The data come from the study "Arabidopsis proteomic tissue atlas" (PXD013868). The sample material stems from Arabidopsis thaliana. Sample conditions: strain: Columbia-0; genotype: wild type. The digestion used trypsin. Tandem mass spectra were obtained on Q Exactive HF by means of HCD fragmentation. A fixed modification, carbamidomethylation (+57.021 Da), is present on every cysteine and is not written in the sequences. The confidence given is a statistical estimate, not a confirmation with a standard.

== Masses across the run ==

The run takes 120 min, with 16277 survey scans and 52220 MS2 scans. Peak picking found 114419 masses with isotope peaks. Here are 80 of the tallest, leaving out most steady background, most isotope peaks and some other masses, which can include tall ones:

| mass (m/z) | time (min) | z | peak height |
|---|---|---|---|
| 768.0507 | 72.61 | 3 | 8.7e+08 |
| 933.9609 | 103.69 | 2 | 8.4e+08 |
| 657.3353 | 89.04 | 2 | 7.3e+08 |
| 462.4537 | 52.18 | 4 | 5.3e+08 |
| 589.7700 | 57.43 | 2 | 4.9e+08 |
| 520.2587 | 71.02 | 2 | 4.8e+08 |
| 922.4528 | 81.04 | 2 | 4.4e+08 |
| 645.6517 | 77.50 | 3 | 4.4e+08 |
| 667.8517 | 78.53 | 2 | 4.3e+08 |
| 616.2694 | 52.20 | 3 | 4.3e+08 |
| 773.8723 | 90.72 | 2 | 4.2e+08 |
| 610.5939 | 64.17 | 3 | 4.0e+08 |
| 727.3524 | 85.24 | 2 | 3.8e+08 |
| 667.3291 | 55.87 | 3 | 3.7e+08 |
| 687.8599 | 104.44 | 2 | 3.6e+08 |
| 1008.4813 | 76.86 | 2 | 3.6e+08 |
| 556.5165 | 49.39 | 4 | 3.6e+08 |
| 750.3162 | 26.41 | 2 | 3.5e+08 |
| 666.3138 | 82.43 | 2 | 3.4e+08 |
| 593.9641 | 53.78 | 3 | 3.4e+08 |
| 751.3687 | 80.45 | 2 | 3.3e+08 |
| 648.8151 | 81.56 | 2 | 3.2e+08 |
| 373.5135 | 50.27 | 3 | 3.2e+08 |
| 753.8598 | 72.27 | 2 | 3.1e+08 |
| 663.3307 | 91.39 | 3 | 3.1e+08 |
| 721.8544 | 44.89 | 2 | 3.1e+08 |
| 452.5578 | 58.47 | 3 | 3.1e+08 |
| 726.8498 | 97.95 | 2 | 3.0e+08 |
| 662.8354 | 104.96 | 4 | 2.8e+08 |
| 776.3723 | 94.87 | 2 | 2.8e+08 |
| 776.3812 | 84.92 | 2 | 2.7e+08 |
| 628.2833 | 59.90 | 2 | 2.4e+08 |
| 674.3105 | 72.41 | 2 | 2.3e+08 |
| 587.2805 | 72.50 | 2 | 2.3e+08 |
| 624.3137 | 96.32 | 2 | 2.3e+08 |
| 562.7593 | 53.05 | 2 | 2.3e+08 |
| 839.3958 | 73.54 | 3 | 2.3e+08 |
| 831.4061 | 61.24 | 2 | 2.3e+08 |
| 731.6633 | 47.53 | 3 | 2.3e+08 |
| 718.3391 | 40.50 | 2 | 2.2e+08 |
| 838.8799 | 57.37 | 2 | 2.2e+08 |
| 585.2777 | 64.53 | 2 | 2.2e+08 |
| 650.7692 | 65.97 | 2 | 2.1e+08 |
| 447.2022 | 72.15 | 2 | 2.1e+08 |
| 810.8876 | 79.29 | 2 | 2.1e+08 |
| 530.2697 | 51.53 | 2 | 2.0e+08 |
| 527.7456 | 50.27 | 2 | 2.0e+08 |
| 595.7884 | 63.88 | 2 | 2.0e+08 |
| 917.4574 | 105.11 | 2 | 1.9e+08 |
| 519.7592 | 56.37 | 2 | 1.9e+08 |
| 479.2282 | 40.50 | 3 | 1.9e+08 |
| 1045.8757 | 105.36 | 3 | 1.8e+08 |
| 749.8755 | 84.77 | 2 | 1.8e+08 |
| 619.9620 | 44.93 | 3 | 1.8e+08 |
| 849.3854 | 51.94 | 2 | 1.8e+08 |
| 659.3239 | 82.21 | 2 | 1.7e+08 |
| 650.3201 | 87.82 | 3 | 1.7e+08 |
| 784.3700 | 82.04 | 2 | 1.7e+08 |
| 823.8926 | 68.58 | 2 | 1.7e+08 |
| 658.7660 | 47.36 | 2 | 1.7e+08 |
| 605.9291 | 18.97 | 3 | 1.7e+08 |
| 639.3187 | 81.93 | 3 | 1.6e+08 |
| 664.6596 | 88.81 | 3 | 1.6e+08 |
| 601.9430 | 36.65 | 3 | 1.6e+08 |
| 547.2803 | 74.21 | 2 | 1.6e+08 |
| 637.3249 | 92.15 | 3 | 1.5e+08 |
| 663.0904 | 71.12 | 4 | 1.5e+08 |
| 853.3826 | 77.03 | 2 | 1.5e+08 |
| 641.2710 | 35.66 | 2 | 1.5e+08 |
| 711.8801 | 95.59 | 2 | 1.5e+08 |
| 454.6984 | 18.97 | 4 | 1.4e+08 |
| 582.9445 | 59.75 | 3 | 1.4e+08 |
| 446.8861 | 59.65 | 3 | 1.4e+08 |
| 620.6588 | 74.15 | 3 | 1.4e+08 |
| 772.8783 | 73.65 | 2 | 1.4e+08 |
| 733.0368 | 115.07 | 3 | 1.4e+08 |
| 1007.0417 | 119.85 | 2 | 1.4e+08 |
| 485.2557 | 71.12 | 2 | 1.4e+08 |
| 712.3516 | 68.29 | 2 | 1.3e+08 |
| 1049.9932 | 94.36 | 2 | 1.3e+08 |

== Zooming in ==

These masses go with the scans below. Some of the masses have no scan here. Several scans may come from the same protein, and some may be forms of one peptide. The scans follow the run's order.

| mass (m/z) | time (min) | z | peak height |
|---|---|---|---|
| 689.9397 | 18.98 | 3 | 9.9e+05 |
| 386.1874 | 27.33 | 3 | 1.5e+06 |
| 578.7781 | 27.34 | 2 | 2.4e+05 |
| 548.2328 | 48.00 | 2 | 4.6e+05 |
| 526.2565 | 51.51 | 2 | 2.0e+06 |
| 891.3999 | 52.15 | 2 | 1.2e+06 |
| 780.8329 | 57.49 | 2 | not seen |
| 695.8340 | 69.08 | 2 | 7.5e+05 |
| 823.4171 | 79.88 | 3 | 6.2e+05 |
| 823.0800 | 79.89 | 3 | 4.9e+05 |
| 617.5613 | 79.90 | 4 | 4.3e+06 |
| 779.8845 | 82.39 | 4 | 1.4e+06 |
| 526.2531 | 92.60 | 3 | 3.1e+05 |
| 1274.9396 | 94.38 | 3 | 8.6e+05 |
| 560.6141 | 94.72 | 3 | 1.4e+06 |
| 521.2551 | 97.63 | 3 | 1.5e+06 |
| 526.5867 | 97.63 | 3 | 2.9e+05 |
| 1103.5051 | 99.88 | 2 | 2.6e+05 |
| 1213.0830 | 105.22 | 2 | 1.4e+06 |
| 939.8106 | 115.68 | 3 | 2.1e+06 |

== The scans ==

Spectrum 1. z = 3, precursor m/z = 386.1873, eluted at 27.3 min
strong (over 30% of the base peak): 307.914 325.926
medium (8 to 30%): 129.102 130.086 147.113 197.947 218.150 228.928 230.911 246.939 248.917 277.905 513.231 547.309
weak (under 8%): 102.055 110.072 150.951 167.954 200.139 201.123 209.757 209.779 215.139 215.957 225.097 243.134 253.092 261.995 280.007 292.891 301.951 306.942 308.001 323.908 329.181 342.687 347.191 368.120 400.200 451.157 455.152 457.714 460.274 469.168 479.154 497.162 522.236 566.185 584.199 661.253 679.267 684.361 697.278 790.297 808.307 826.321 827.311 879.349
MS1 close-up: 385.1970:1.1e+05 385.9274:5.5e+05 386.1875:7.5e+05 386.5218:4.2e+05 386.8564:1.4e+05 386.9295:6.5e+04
Top hit: IEDDHSLEAK
ID confidence: 99%
Peak identities: 147.113 y1 | 218.150 y2 | 347.191 y3 | 460.274 y4 | 547.309 y5 | 684.361 y6 | 342.687 y6 2+ | 400.200 y7 2+ | 457.714 y8 2+ | 522.236 y9 2+ | 243.134 b2 | 697.278 b6 | 129.102 y1-H2O | 130.086 y1-NH3 | 200.139 y2-H2O | 201.123 y2-NH3 | 329.181 y3-H2O | 513.231 y9-H2O 2+ | 679.267 b6-H2O | 215.139 a2 | 368.120 internal DDH | 455.152 internal DDHS | 497.162 internal EDDH | 102.055 imm(E) | 110.072 imm(H)

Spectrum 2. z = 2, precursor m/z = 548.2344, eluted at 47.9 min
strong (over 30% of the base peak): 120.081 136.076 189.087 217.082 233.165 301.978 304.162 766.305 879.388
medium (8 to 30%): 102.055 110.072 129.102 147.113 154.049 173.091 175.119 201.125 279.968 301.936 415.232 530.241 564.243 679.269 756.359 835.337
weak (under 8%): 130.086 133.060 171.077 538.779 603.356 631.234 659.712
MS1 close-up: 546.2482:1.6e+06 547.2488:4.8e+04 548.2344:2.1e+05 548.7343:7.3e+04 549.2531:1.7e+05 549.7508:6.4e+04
Top hit: SELSDMEER
ID confidence: 99%
Peak identities: 175.119 y1 | 304.162 y2 | 564.243 y4 | 679.269 y5 | 766.305 y6 | 879.388 y7 | 217.082 b2 | 189.087 a2 | 201.125 internal LS | 102.055 imm(E)

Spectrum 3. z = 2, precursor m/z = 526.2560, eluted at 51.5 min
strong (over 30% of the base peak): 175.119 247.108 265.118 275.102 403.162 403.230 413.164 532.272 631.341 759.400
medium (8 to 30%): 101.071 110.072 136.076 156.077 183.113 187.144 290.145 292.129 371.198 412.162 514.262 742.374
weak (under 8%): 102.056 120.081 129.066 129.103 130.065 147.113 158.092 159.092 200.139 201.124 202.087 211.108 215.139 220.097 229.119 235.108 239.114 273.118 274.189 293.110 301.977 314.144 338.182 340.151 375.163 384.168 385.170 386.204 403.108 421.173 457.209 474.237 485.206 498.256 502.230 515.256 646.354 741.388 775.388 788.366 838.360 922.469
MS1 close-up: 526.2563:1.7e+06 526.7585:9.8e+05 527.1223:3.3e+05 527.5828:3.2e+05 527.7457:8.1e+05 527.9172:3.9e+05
Top hit: EYQVELDR
ID confidence: 99%
Peak identities: 175.119 y1 | 290.145 y2 | 403.230 y3 | 532.272 y4 | 631.341 y5 | 759.400 y6 | 922.469 y7 | 293.110 b2 | 421.173 b3 | 158.092 y1-NH3 | 273.118 y2-NH3 | 386.204 y3-NH3 | 514.262 y4-H2O | 741.388 y6-H2O | 742.374 y6-NH3 | 371.198 y6-H2O 2+ | 275.102 b2-H2O | 403.162 b3-H2O | 502.230 b4-H2O | 102.056 a1 | 265.118 a2 | 201.124 internal VE-CO | 211.108 internal VE-H2O | 229.119 internal VE | 292.129 internal YQ | 101.071 imm(Q) | 136.076 imm(Y)

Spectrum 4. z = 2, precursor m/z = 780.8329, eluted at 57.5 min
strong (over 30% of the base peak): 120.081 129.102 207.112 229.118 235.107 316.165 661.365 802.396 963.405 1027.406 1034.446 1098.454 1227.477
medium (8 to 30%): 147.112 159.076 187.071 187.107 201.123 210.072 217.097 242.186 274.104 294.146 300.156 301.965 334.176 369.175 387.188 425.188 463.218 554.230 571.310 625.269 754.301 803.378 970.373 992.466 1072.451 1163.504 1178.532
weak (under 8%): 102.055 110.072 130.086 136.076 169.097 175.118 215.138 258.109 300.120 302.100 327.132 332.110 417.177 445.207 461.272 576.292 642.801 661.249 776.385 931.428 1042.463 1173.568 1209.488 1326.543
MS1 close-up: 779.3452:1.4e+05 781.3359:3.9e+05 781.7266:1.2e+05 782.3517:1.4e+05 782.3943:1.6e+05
Top hit: FSVEAGSEEAEMM[Oxidation]K
ID confidence: 95%
Other contenders: FSVEAGSEEAEM[Oxidation]MK [5%]
Peak identities for the first candidate: 147.112 y1 | 294.146 y2 | 425.188 y3 | 554.230 y4 | 625.269 y5 | 754.301 y6 | 970.373 y8 | 1027.406 y9 | 1098.454 y10 | 1227.477 y11 | 1326.543 y12 | 235.107 b2 | 334.176 b3 | 463.218 b4 | 129.102 y1-H2O | 130.086 y1-NH3 | 963.405 y9-CH4SO | 1034.446 y10-CH4SO | 1209.488 y11-H2O | 217.097 b2-H2O | 316.165 b3-H2O | 445.207 b4-H2O | 207.112 a2 | 169.097 internal SV-H2O | 187.107 internal SV | 201.123 internal VE-CO | 229.118 internal VE | 258.109 internal EAG | 274.104 internal GSE | 300.156 internal VEA | 387.188 internal SVEA | 102.055 imm(E) | 120.081 imm(F)

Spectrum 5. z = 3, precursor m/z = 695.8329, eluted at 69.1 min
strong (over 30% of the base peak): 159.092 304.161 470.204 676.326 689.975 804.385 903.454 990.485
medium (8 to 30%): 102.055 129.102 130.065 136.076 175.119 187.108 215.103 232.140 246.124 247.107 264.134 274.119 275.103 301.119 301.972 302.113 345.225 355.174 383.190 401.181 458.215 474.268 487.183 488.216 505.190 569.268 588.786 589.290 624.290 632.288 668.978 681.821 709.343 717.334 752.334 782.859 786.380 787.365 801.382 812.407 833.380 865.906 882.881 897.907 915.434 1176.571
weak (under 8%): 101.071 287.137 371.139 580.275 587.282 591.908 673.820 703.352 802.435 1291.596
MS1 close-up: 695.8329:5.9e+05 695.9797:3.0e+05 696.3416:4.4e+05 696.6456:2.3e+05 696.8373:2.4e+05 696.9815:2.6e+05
Top hit: not identified

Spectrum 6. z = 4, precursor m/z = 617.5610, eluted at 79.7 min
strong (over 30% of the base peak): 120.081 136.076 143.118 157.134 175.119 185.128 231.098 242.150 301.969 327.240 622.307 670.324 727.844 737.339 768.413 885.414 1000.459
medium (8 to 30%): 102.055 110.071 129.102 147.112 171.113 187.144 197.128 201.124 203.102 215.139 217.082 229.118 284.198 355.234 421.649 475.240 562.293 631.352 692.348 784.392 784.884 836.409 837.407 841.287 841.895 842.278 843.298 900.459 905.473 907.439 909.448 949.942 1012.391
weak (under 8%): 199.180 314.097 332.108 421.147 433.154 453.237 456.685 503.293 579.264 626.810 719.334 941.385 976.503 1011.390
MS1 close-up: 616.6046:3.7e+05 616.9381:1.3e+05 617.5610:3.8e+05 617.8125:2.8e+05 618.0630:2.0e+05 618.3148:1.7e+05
Top hit: LAGLLTESDIDSEFAHHQTGVAR
ID confidence: 99%
Peak identities: 175.119 y1 | 503.293 y5 | 631.352 y6 | 768.413 y7 | 905.473 y8 | 453.237 y8 2+ | 976.503 y9 | 562.293 y10 2+ | 626.810 y11 2+ | 670.324 y12 2+ | 727.844 y13 2+ | 784.392 y14 2+ | 841.895 y15 2+ | 885.414 y16 2+ | 949.942 y17 2+ | 1000.459 y18 2+ | 185.128 b2 | 242.150 b3 | 355.234 b4 | 900.459 b9 | 719.334 y13-NH3 2+ | 157.134 a2 | 327.240 a4 | 143.118 internal GL-CO | 171.113 internal GL | 187.144 internal LT-CO | 197.128 internal LT-H2O | 201.124 internal DI-CO | 203.102 internal TE-CO | 215.139 internal LT | 217.082 internal ES | 229.118 internal DI | 231.098 internal TE | 284.198 internal GLL | 314.097 internal ESD-H2O | 332.108 internal ESD | 433.154 internal TESD | 102.055 imm(E) | 110.071 imm(H) | 120.081 imm(F)
Apparently also in the isolation window: CENHNADVAVDFYHR, 3+, precursor 616.27. Ions: 475.240 y3 | 622.307 y4 | 737.339 y5 | 836.409 y6 | 841.287 b7 | 907.439 y7 | 1011.390 b9

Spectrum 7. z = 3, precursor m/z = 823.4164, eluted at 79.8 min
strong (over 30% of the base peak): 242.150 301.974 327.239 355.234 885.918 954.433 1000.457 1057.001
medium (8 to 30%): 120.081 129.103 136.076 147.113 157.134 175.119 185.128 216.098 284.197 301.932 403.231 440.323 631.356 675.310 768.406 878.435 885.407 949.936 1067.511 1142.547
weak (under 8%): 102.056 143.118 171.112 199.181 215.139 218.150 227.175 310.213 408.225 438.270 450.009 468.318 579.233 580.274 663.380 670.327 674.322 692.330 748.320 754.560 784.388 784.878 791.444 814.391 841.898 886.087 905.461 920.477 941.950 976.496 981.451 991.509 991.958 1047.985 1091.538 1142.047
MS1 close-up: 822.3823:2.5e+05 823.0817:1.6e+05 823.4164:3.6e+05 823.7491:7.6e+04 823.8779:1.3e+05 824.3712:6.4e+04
Top hit: LAGLLTESDIDSEFAHHQTGVAR picked at isotope +1
ID confidence: 99%
Peak identities: 175.119 y1 | 631.356 y6 | 768.406 y7 | 905.461 y8 | 670.327 y12 2+ | 784.388 y14 2+ | 841.898 y15 2+ | 885.407 y16 2+ | 949.936 y17 2+ | 1000.457 y18 2+ | 1057.001 y19 2+ | 1142.047 y21 2+ | 185.128 b2 | 242.150 b3 | 355.234 b4 | 468.318 b5 | 157.134 a2 | 327.239 a4 | 440.323 a5 | 143.118 internal GL-CO | 171.112 internal GL | 199.181 internal LL-CO | 215.139 internal LT | 227.175 internal LL | 284.197 internal GLL | 102.056 imm(E) | 120.081 imm(F) | 1142.547 y21 2+ isotope

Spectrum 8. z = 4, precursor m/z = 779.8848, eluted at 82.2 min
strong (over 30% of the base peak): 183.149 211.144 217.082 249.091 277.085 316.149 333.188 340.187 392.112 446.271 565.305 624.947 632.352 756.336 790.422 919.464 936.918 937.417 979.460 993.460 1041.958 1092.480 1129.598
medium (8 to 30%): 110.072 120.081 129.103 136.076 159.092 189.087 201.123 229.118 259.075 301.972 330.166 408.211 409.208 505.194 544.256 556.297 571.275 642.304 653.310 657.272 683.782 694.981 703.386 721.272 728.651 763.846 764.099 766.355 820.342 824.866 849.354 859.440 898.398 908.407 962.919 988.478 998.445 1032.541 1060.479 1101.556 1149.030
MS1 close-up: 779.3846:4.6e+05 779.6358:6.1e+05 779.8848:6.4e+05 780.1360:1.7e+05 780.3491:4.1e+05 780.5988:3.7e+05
Top hit: GSESDVHHPVVSHEFGNGLPIESAWIGTR picked at isotope +2
ID confidence: 90%
Peak identities: 333.188 y3 | 446.271 y4 | 632.352 y5 | 703.386 y6 | 790.422 y7 | 919.464 y8 | 1032.541 y9 | 1129.598 y10 | 565.305 y10 2+ | 849.354 b8 | 908.407 b17 2+ | 936.918 b18 2+ | 624.947 b18 3+ | 993.460 b19 2+ | 556.297 y10-H2O 2+ | 183.149 internal LP-CO | 189.087 internal SE-CO | 211.144 internal LP | 217.082 internal SE | 330.166 internal IES | 340.187 internal PIE | 110.072 imm(H) | 120.081 imm(F) | 159.092 imm(W) | 937.417 b18 2+ isotope

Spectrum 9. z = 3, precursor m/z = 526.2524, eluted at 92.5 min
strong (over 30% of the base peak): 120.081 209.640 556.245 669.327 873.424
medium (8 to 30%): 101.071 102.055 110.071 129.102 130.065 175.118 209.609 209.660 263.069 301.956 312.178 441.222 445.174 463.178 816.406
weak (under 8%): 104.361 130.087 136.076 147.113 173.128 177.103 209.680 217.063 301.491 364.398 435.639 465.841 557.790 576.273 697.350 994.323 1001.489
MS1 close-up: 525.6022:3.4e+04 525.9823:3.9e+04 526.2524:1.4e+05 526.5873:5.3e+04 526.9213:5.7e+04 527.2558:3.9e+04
Top hit: M[Oxidation]DSLLQGFLDEHR
ID confidence: 99%
Peak identities: 175.118 y1 | 312.178 y2 | 441.222 y3 | 556.245 y4 | 669.327 y5 | 816.406 y6 | 873.424 y7 | 1001.489 y8 | 557.790 y9 2+ | 263.069 b2 | 463.178 b4 | 576.273 b5 | 445.174 b4-H2O | 697.350 b7-CH4SO | 101.071 imm(Q) | 102.055 imm(E) | 110.071 imm(H) | 120.081 imm(F)

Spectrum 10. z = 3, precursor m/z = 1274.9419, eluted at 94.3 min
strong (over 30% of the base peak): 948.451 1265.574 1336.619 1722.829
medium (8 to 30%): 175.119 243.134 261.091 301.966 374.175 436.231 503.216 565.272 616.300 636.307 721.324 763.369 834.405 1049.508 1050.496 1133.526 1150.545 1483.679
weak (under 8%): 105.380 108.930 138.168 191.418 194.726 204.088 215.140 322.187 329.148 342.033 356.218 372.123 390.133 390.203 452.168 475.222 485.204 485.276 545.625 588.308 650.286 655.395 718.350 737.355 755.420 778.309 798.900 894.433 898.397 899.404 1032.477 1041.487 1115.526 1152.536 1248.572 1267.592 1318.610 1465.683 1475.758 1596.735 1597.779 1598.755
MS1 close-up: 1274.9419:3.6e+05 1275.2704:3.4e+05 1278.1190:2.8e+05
Top hit: no confident match

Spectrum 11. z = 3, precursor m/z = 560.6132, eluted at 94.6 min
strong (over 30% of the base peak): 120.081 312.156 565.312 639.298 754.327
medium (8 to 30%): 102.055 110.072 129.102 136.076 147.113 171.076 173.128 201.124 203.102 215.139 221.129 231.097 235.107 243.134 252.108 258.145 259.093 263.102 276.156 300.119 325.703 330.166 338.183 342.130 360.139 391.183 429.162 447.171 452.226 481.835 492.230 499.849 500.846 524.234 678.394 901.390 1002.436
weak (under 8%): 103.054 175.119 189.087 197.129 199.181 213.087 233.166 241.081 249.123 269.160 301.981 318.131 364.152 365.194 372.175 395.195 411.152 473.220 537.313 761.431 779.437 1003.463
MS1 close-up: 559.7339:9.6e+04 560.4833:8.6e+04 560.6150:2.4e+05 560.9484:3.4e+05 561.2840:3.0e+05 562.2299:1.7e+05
Top hit: SLHNLLTFDFTDEK
ID confidence: 99%
Peak identities: 147.113 y1 | 276.156 y2 | 391.183 y3 | 492.230 y4 | 639.298 y5 | 754.327 y6 | 901.390 y7 | 1002.436 y8 | 201.124 b2 | 338.183 b3 | 452.226 b4 | 565.312 b5 | 678.394 b6 | 779.437 b7 | 129.102 y1-H2O | 258.145 y2-H2O | 761.431 b7-H2O | 173.128 a2 | 537.313 a5 | 197.129 internal LT-H2O | 215.139 internal LT | 221.129 internal TF-CO | 235.107 internal FD-CO | 249.123 internal TF | 252.108 internal HN | 263.102 internal FD | 364.152 internal TFD | 365.194 internal LHN | 102.055 imm(E) | 110.072 imm(H) | 120.081 imm(F)

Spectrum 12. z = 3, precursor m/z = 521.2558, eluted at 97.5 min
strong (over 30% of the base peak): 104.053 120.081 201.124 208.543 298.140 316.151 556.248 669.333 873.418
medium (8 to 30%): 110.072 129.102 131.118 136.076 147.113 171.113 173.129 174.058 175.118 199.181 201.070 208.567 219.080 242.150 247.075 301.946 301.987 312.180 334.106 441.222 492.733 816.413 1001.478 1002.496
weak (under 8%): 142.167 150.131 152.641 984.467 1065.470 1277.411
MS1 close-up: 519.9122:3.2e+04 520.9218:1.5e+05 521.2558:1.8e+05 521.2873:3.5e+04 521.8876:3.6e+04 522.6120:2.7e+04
Top hit: MDSLLQGFLDEHR picked at isotope +1
ID confidence: 99%
Peak identities: 175.118 y1 | 312.180 y2 | 441.222 y3 | 556.248 y4 | 669.333 y5 | 816.413 y6 | 873.418 y7 | 1001.478 y8 | 247.075 b2 | 334.106 b3 | 984.467 y8-NH3 | 492.733 y8-NH3 2+ | 219.080 a2 | 173.129 internal SL-CO | 201.124 internal SL | 242.150 internal LQ | 298.140 internal DSL-H2O | 316.151 internal DSL | 104.053 imm(M) | 110.072 imm(H) | 120.081 imm(F)

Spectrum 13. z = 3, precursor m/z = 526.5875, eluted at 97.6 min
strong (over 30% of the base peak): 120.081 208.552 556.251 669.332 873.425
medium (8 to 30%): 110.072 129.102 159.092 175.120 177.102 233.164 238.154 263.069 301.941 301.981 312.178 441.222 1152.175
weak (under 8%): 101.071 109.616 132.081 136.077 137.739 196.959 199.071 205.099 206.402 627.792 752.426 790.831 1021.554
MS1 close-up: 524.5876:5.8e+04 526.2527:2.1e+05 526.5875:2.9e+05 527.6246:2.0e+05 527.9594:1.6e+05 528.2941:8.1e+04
Top hit: M[Oxidation]DSLLQGFLDEHR picked at isotope +1
ID confidence: 99%
Peak identities: 175.120 y1 | 312.178 y2 | 441.222 y3 | 556.251 y4 | 669.332 y5 | 873.425 y7 | 263.069 b2 | 199.071 b2-CH4SO | 177.102 internal GF-CO | 205.099 internal GF | 101.071 imm(Q) | 110.072 imm(H) | 120.081 imm(F)

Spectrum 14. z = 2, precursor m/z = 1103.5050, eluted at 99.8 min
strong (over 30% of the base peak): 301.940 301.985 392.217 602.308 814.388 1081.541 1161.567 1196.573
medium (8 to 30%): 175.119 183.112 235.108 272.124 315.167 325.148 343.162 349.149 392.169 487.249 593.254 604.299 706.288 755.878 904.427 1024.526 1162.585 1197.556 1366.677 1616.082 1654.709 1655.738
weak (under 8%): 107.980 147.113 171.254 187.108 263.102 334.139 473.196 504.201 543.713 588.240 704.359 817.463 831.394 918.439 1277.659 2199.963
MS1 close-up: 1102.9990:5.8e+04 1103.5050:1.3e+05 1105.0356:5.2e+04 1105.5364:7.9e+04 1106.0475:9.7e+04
Top hit: DVGASYMDGIDGPLPDPLGCR picked at isotope +1
ID confidence: 99%
Peak identities: 175.119 y1 | 392.169 y3 | 602.308 y5 | 814.388 y7 | 1024.526 y9 | 1081.541 y10 | 1196.573 y11 | 1366.677 y13 | 272.124 b3 | 343.162 b4 | 593.254 b6 | 325.148 b4-H2O | 706.288 b7-H2O | 187.108 a2 | 315.167 a4

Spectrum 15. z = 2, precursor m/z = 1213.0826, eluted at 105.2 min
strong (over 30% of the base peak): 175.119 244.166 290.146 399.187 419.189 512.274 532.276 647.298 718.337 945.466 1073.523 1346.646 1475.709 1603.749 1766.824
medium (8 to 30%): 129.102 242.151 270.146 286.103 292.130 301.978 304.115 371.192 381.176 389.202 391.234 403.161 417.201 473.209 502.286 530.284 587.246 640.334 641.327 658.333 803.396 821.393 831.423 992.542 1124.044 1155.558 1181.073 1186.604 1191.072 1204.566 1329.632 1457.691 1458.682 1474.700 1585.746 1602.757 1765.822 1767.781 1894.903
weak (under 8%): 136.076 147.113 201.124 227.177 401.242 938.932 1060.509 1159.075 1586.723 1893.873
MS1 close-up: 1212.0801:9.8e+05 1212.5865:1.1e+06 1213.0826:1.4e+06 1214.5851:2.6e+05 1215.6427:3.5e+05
Top hit: ESSLLQYQQCLQNIADLEDR picked at isotope +2
ID confidence: 99%
Peak identities: 175.119 y1 | 290.146 y2 | 419.189 y3 | 532.276 y4 | 647.298 y5 | 718.337 y6 | 831.423 y7 | 945.466 y8 | 1073.523 y9 | 1186.604 y10 | 1346.646 y11 | 1474.700 y12 | 1602.757 y13 | 1765.822 y14 | 1893.873 y15 | 304.115 b3 | 417.201 b4 | 530.284 b5 | 658.333 b6 | 821.393 b7 | 1457.691 y12-NH3 | 1585.746 y13-NH3 | 938.932 y15-NH3 2+ | 286.103 b3-H2O | 399.187 b4-H2O | 512.274 b5-H2O | 640.334 b6-H2O | 803.396 b7-H2O | 389.202 a4 | 502.286 a5 | 201.124 internal SL | 227.177 internal LL | 242.151 internal LQ | 292.130 internal QY | 401.242 internal SSLL | 136.076 imm(Y) | 1475.709 y12 isotope | 1603.749 y13 isotope | 1766.824 y14 isotope

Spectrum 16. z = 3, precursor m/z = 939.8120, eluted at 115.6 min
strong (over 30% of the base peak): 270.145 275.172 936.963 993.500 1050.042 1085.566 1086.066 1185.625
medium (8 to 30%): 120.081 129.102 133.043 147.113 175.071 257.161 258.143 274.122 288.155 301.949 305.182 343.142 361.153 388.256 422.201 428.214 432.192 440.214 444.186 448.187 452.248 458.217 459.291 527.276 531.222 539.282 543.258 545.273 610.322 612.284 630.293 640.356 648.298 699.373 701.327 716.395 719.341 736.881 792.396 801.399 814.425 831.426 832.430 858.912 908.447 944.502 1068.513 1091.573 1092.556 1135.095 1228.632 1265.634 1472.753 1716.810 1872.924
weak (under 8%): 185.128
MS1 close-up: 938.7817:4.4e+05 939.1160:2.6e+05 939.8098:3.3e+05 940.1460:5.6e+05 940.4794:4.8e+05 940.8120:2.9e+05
Top hit: SSLCTVAILGVDEPFHFLDQEAIQK
ID confidence: 99%
Peak identities: 147.113 y1 | 275.172 y2 | 388.256 y3 | 459.291 y4 | 716.395 y6 | 831.426 y7 | 944.502 y8 | 1091.573 y9 | 1228.632 y10 | 1472.753 y12 | 736.881 y12 2+ | 801.399 y13 2+ | 1716.810 y14 | 858.912 y14 2+ | 908.447 y15 2+ | 1872.924 y16 | 936.963 y16 2+ | 993.500 y17 2+ | 1050.042 y18 2+ | 1085.566 y19 2+ | 1135.095 y20 2+ | 1185.625 y21 2+ | 1265.634 y22 2+ | 175.071 b2 | 288.155 b3 | 448.187 b4 | 648.298 b6 | 719.341 b7 | 832.430 b8 | 129.102 y1-H2O | 257.161 y2-H2O | 258.143 y2-NH3 | 699.373 y6-NH3 | 792.396 y13-H2O 2+ | 270.145 b3-H2O | 531.222 b5-H2O | 630.293 b6-H2O | 701.327 b7-H2O | 814.425 b8-H2O | 185.128 internal AI | 274.122 internal LC | 343.142 internal SLC-H2O | 361.153 internal SLC | 432.192 internal CTVA | 120.081 imm(F) | 133.043 imm(C(cam)) | 1086.066 y19 2+ isotope

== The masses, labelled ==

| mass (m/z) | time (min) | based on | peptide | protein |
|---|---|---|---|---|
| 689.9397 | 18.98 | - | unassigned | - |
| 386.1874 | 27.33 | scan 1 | IEDDHSLEAK | NET1D |
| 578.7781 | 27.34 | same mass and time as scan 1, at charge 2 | IEDDHSLEAK | NET1D |
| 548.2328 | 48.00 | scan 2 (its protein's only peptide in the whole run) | SELSDMEER | Nucleoside diphosphate kinase (F4JPD8) (rests on one peptide) |
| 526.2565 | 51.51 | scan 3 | EYQVELDR | NET1D |
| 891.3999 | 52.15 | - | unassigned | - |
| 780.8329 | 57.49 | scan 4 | FSVEAGSEEAEMM[Oxidation]K (site uncertain) | RD22 |
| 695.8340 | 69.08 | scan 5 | unassigned | - |
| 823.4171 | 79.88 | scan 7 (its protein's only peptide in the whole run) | LAGLLTESDIDSEFAHHQTGVAR picked at isotope +1 | LCD (rests on one peptide) |
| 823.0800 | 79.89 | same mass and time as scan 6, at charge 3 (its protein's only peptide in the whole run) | LAGLLTESDIDSEFAHHQTGVAR | LCD (rests on one peptide) |
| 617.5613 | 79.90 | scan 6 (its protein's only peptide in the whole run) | LAGLLTESDIDSEFAHHQTGVAR | LCD (rests on one peptide) |
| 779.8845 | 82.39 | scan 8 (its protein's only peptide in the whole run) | GSESDVHHPVVSHEFGNGLPIESAWIGTR picked at isotope +2 | LCD (rests on one peptide) |
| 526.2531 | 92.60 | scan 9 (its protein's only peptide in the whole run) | M[Oxidation]DSLLQGFLDEHR | CYP81H1 (A0A178UXM7) (rests on one peptide) |
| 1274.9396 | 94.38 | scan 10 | unassigned | - |
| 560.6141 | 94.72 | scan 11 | SLHNLLTFDFTDEK | RD22 |
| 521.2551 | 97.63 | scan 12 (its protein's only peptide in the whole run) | MDSLLQGFLDEHR picked at isotope +1 | CYP81H1 (A0A178UXM7) (rests on one peptide) |
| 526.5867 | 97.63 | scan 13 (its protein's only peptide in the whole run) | M[Oxidation]DSLLQGFLDEHR picked at isotope +1 | CYP81H1 (A0A178UXM7) (rests on one peptide) |
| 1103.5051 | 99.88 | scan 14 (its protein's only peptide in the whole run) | DVGASYMDGIDGPLPDPLGCR picked at isotope +1 | MAIL3 (rests on one peptide) |
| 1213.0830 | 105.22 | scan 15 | ESSLLQYQQCLQNIADLEDR picked at isotope +2 | NET1D |
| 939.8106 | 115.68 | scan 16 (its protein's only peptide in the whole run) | SSLCTVAILGVDEPFHFLDQEAIQK | PAF1 (rests on one peptide) |

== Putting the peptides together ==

- Scans 1, 3 and 15: 3 peptides of Protein NETWORKED 1D (NET1D, F4HZB5). These scans cover residues 286-305, 865-872 and 1511-1520 of its 1733 residues.
- Scans 4 and 11: 2 peptides of BURP domain protein RD22 (RD22, Q08298). These scans cover residues 41-54 and 227-240 of its 392 residues.
- Scans 6, 7 and 8: 2 peptides of L-cysteine desulfhydrase (LCD, Q9M1R1). These scans cover residues 24-46 and 274-302 of its 454 residues.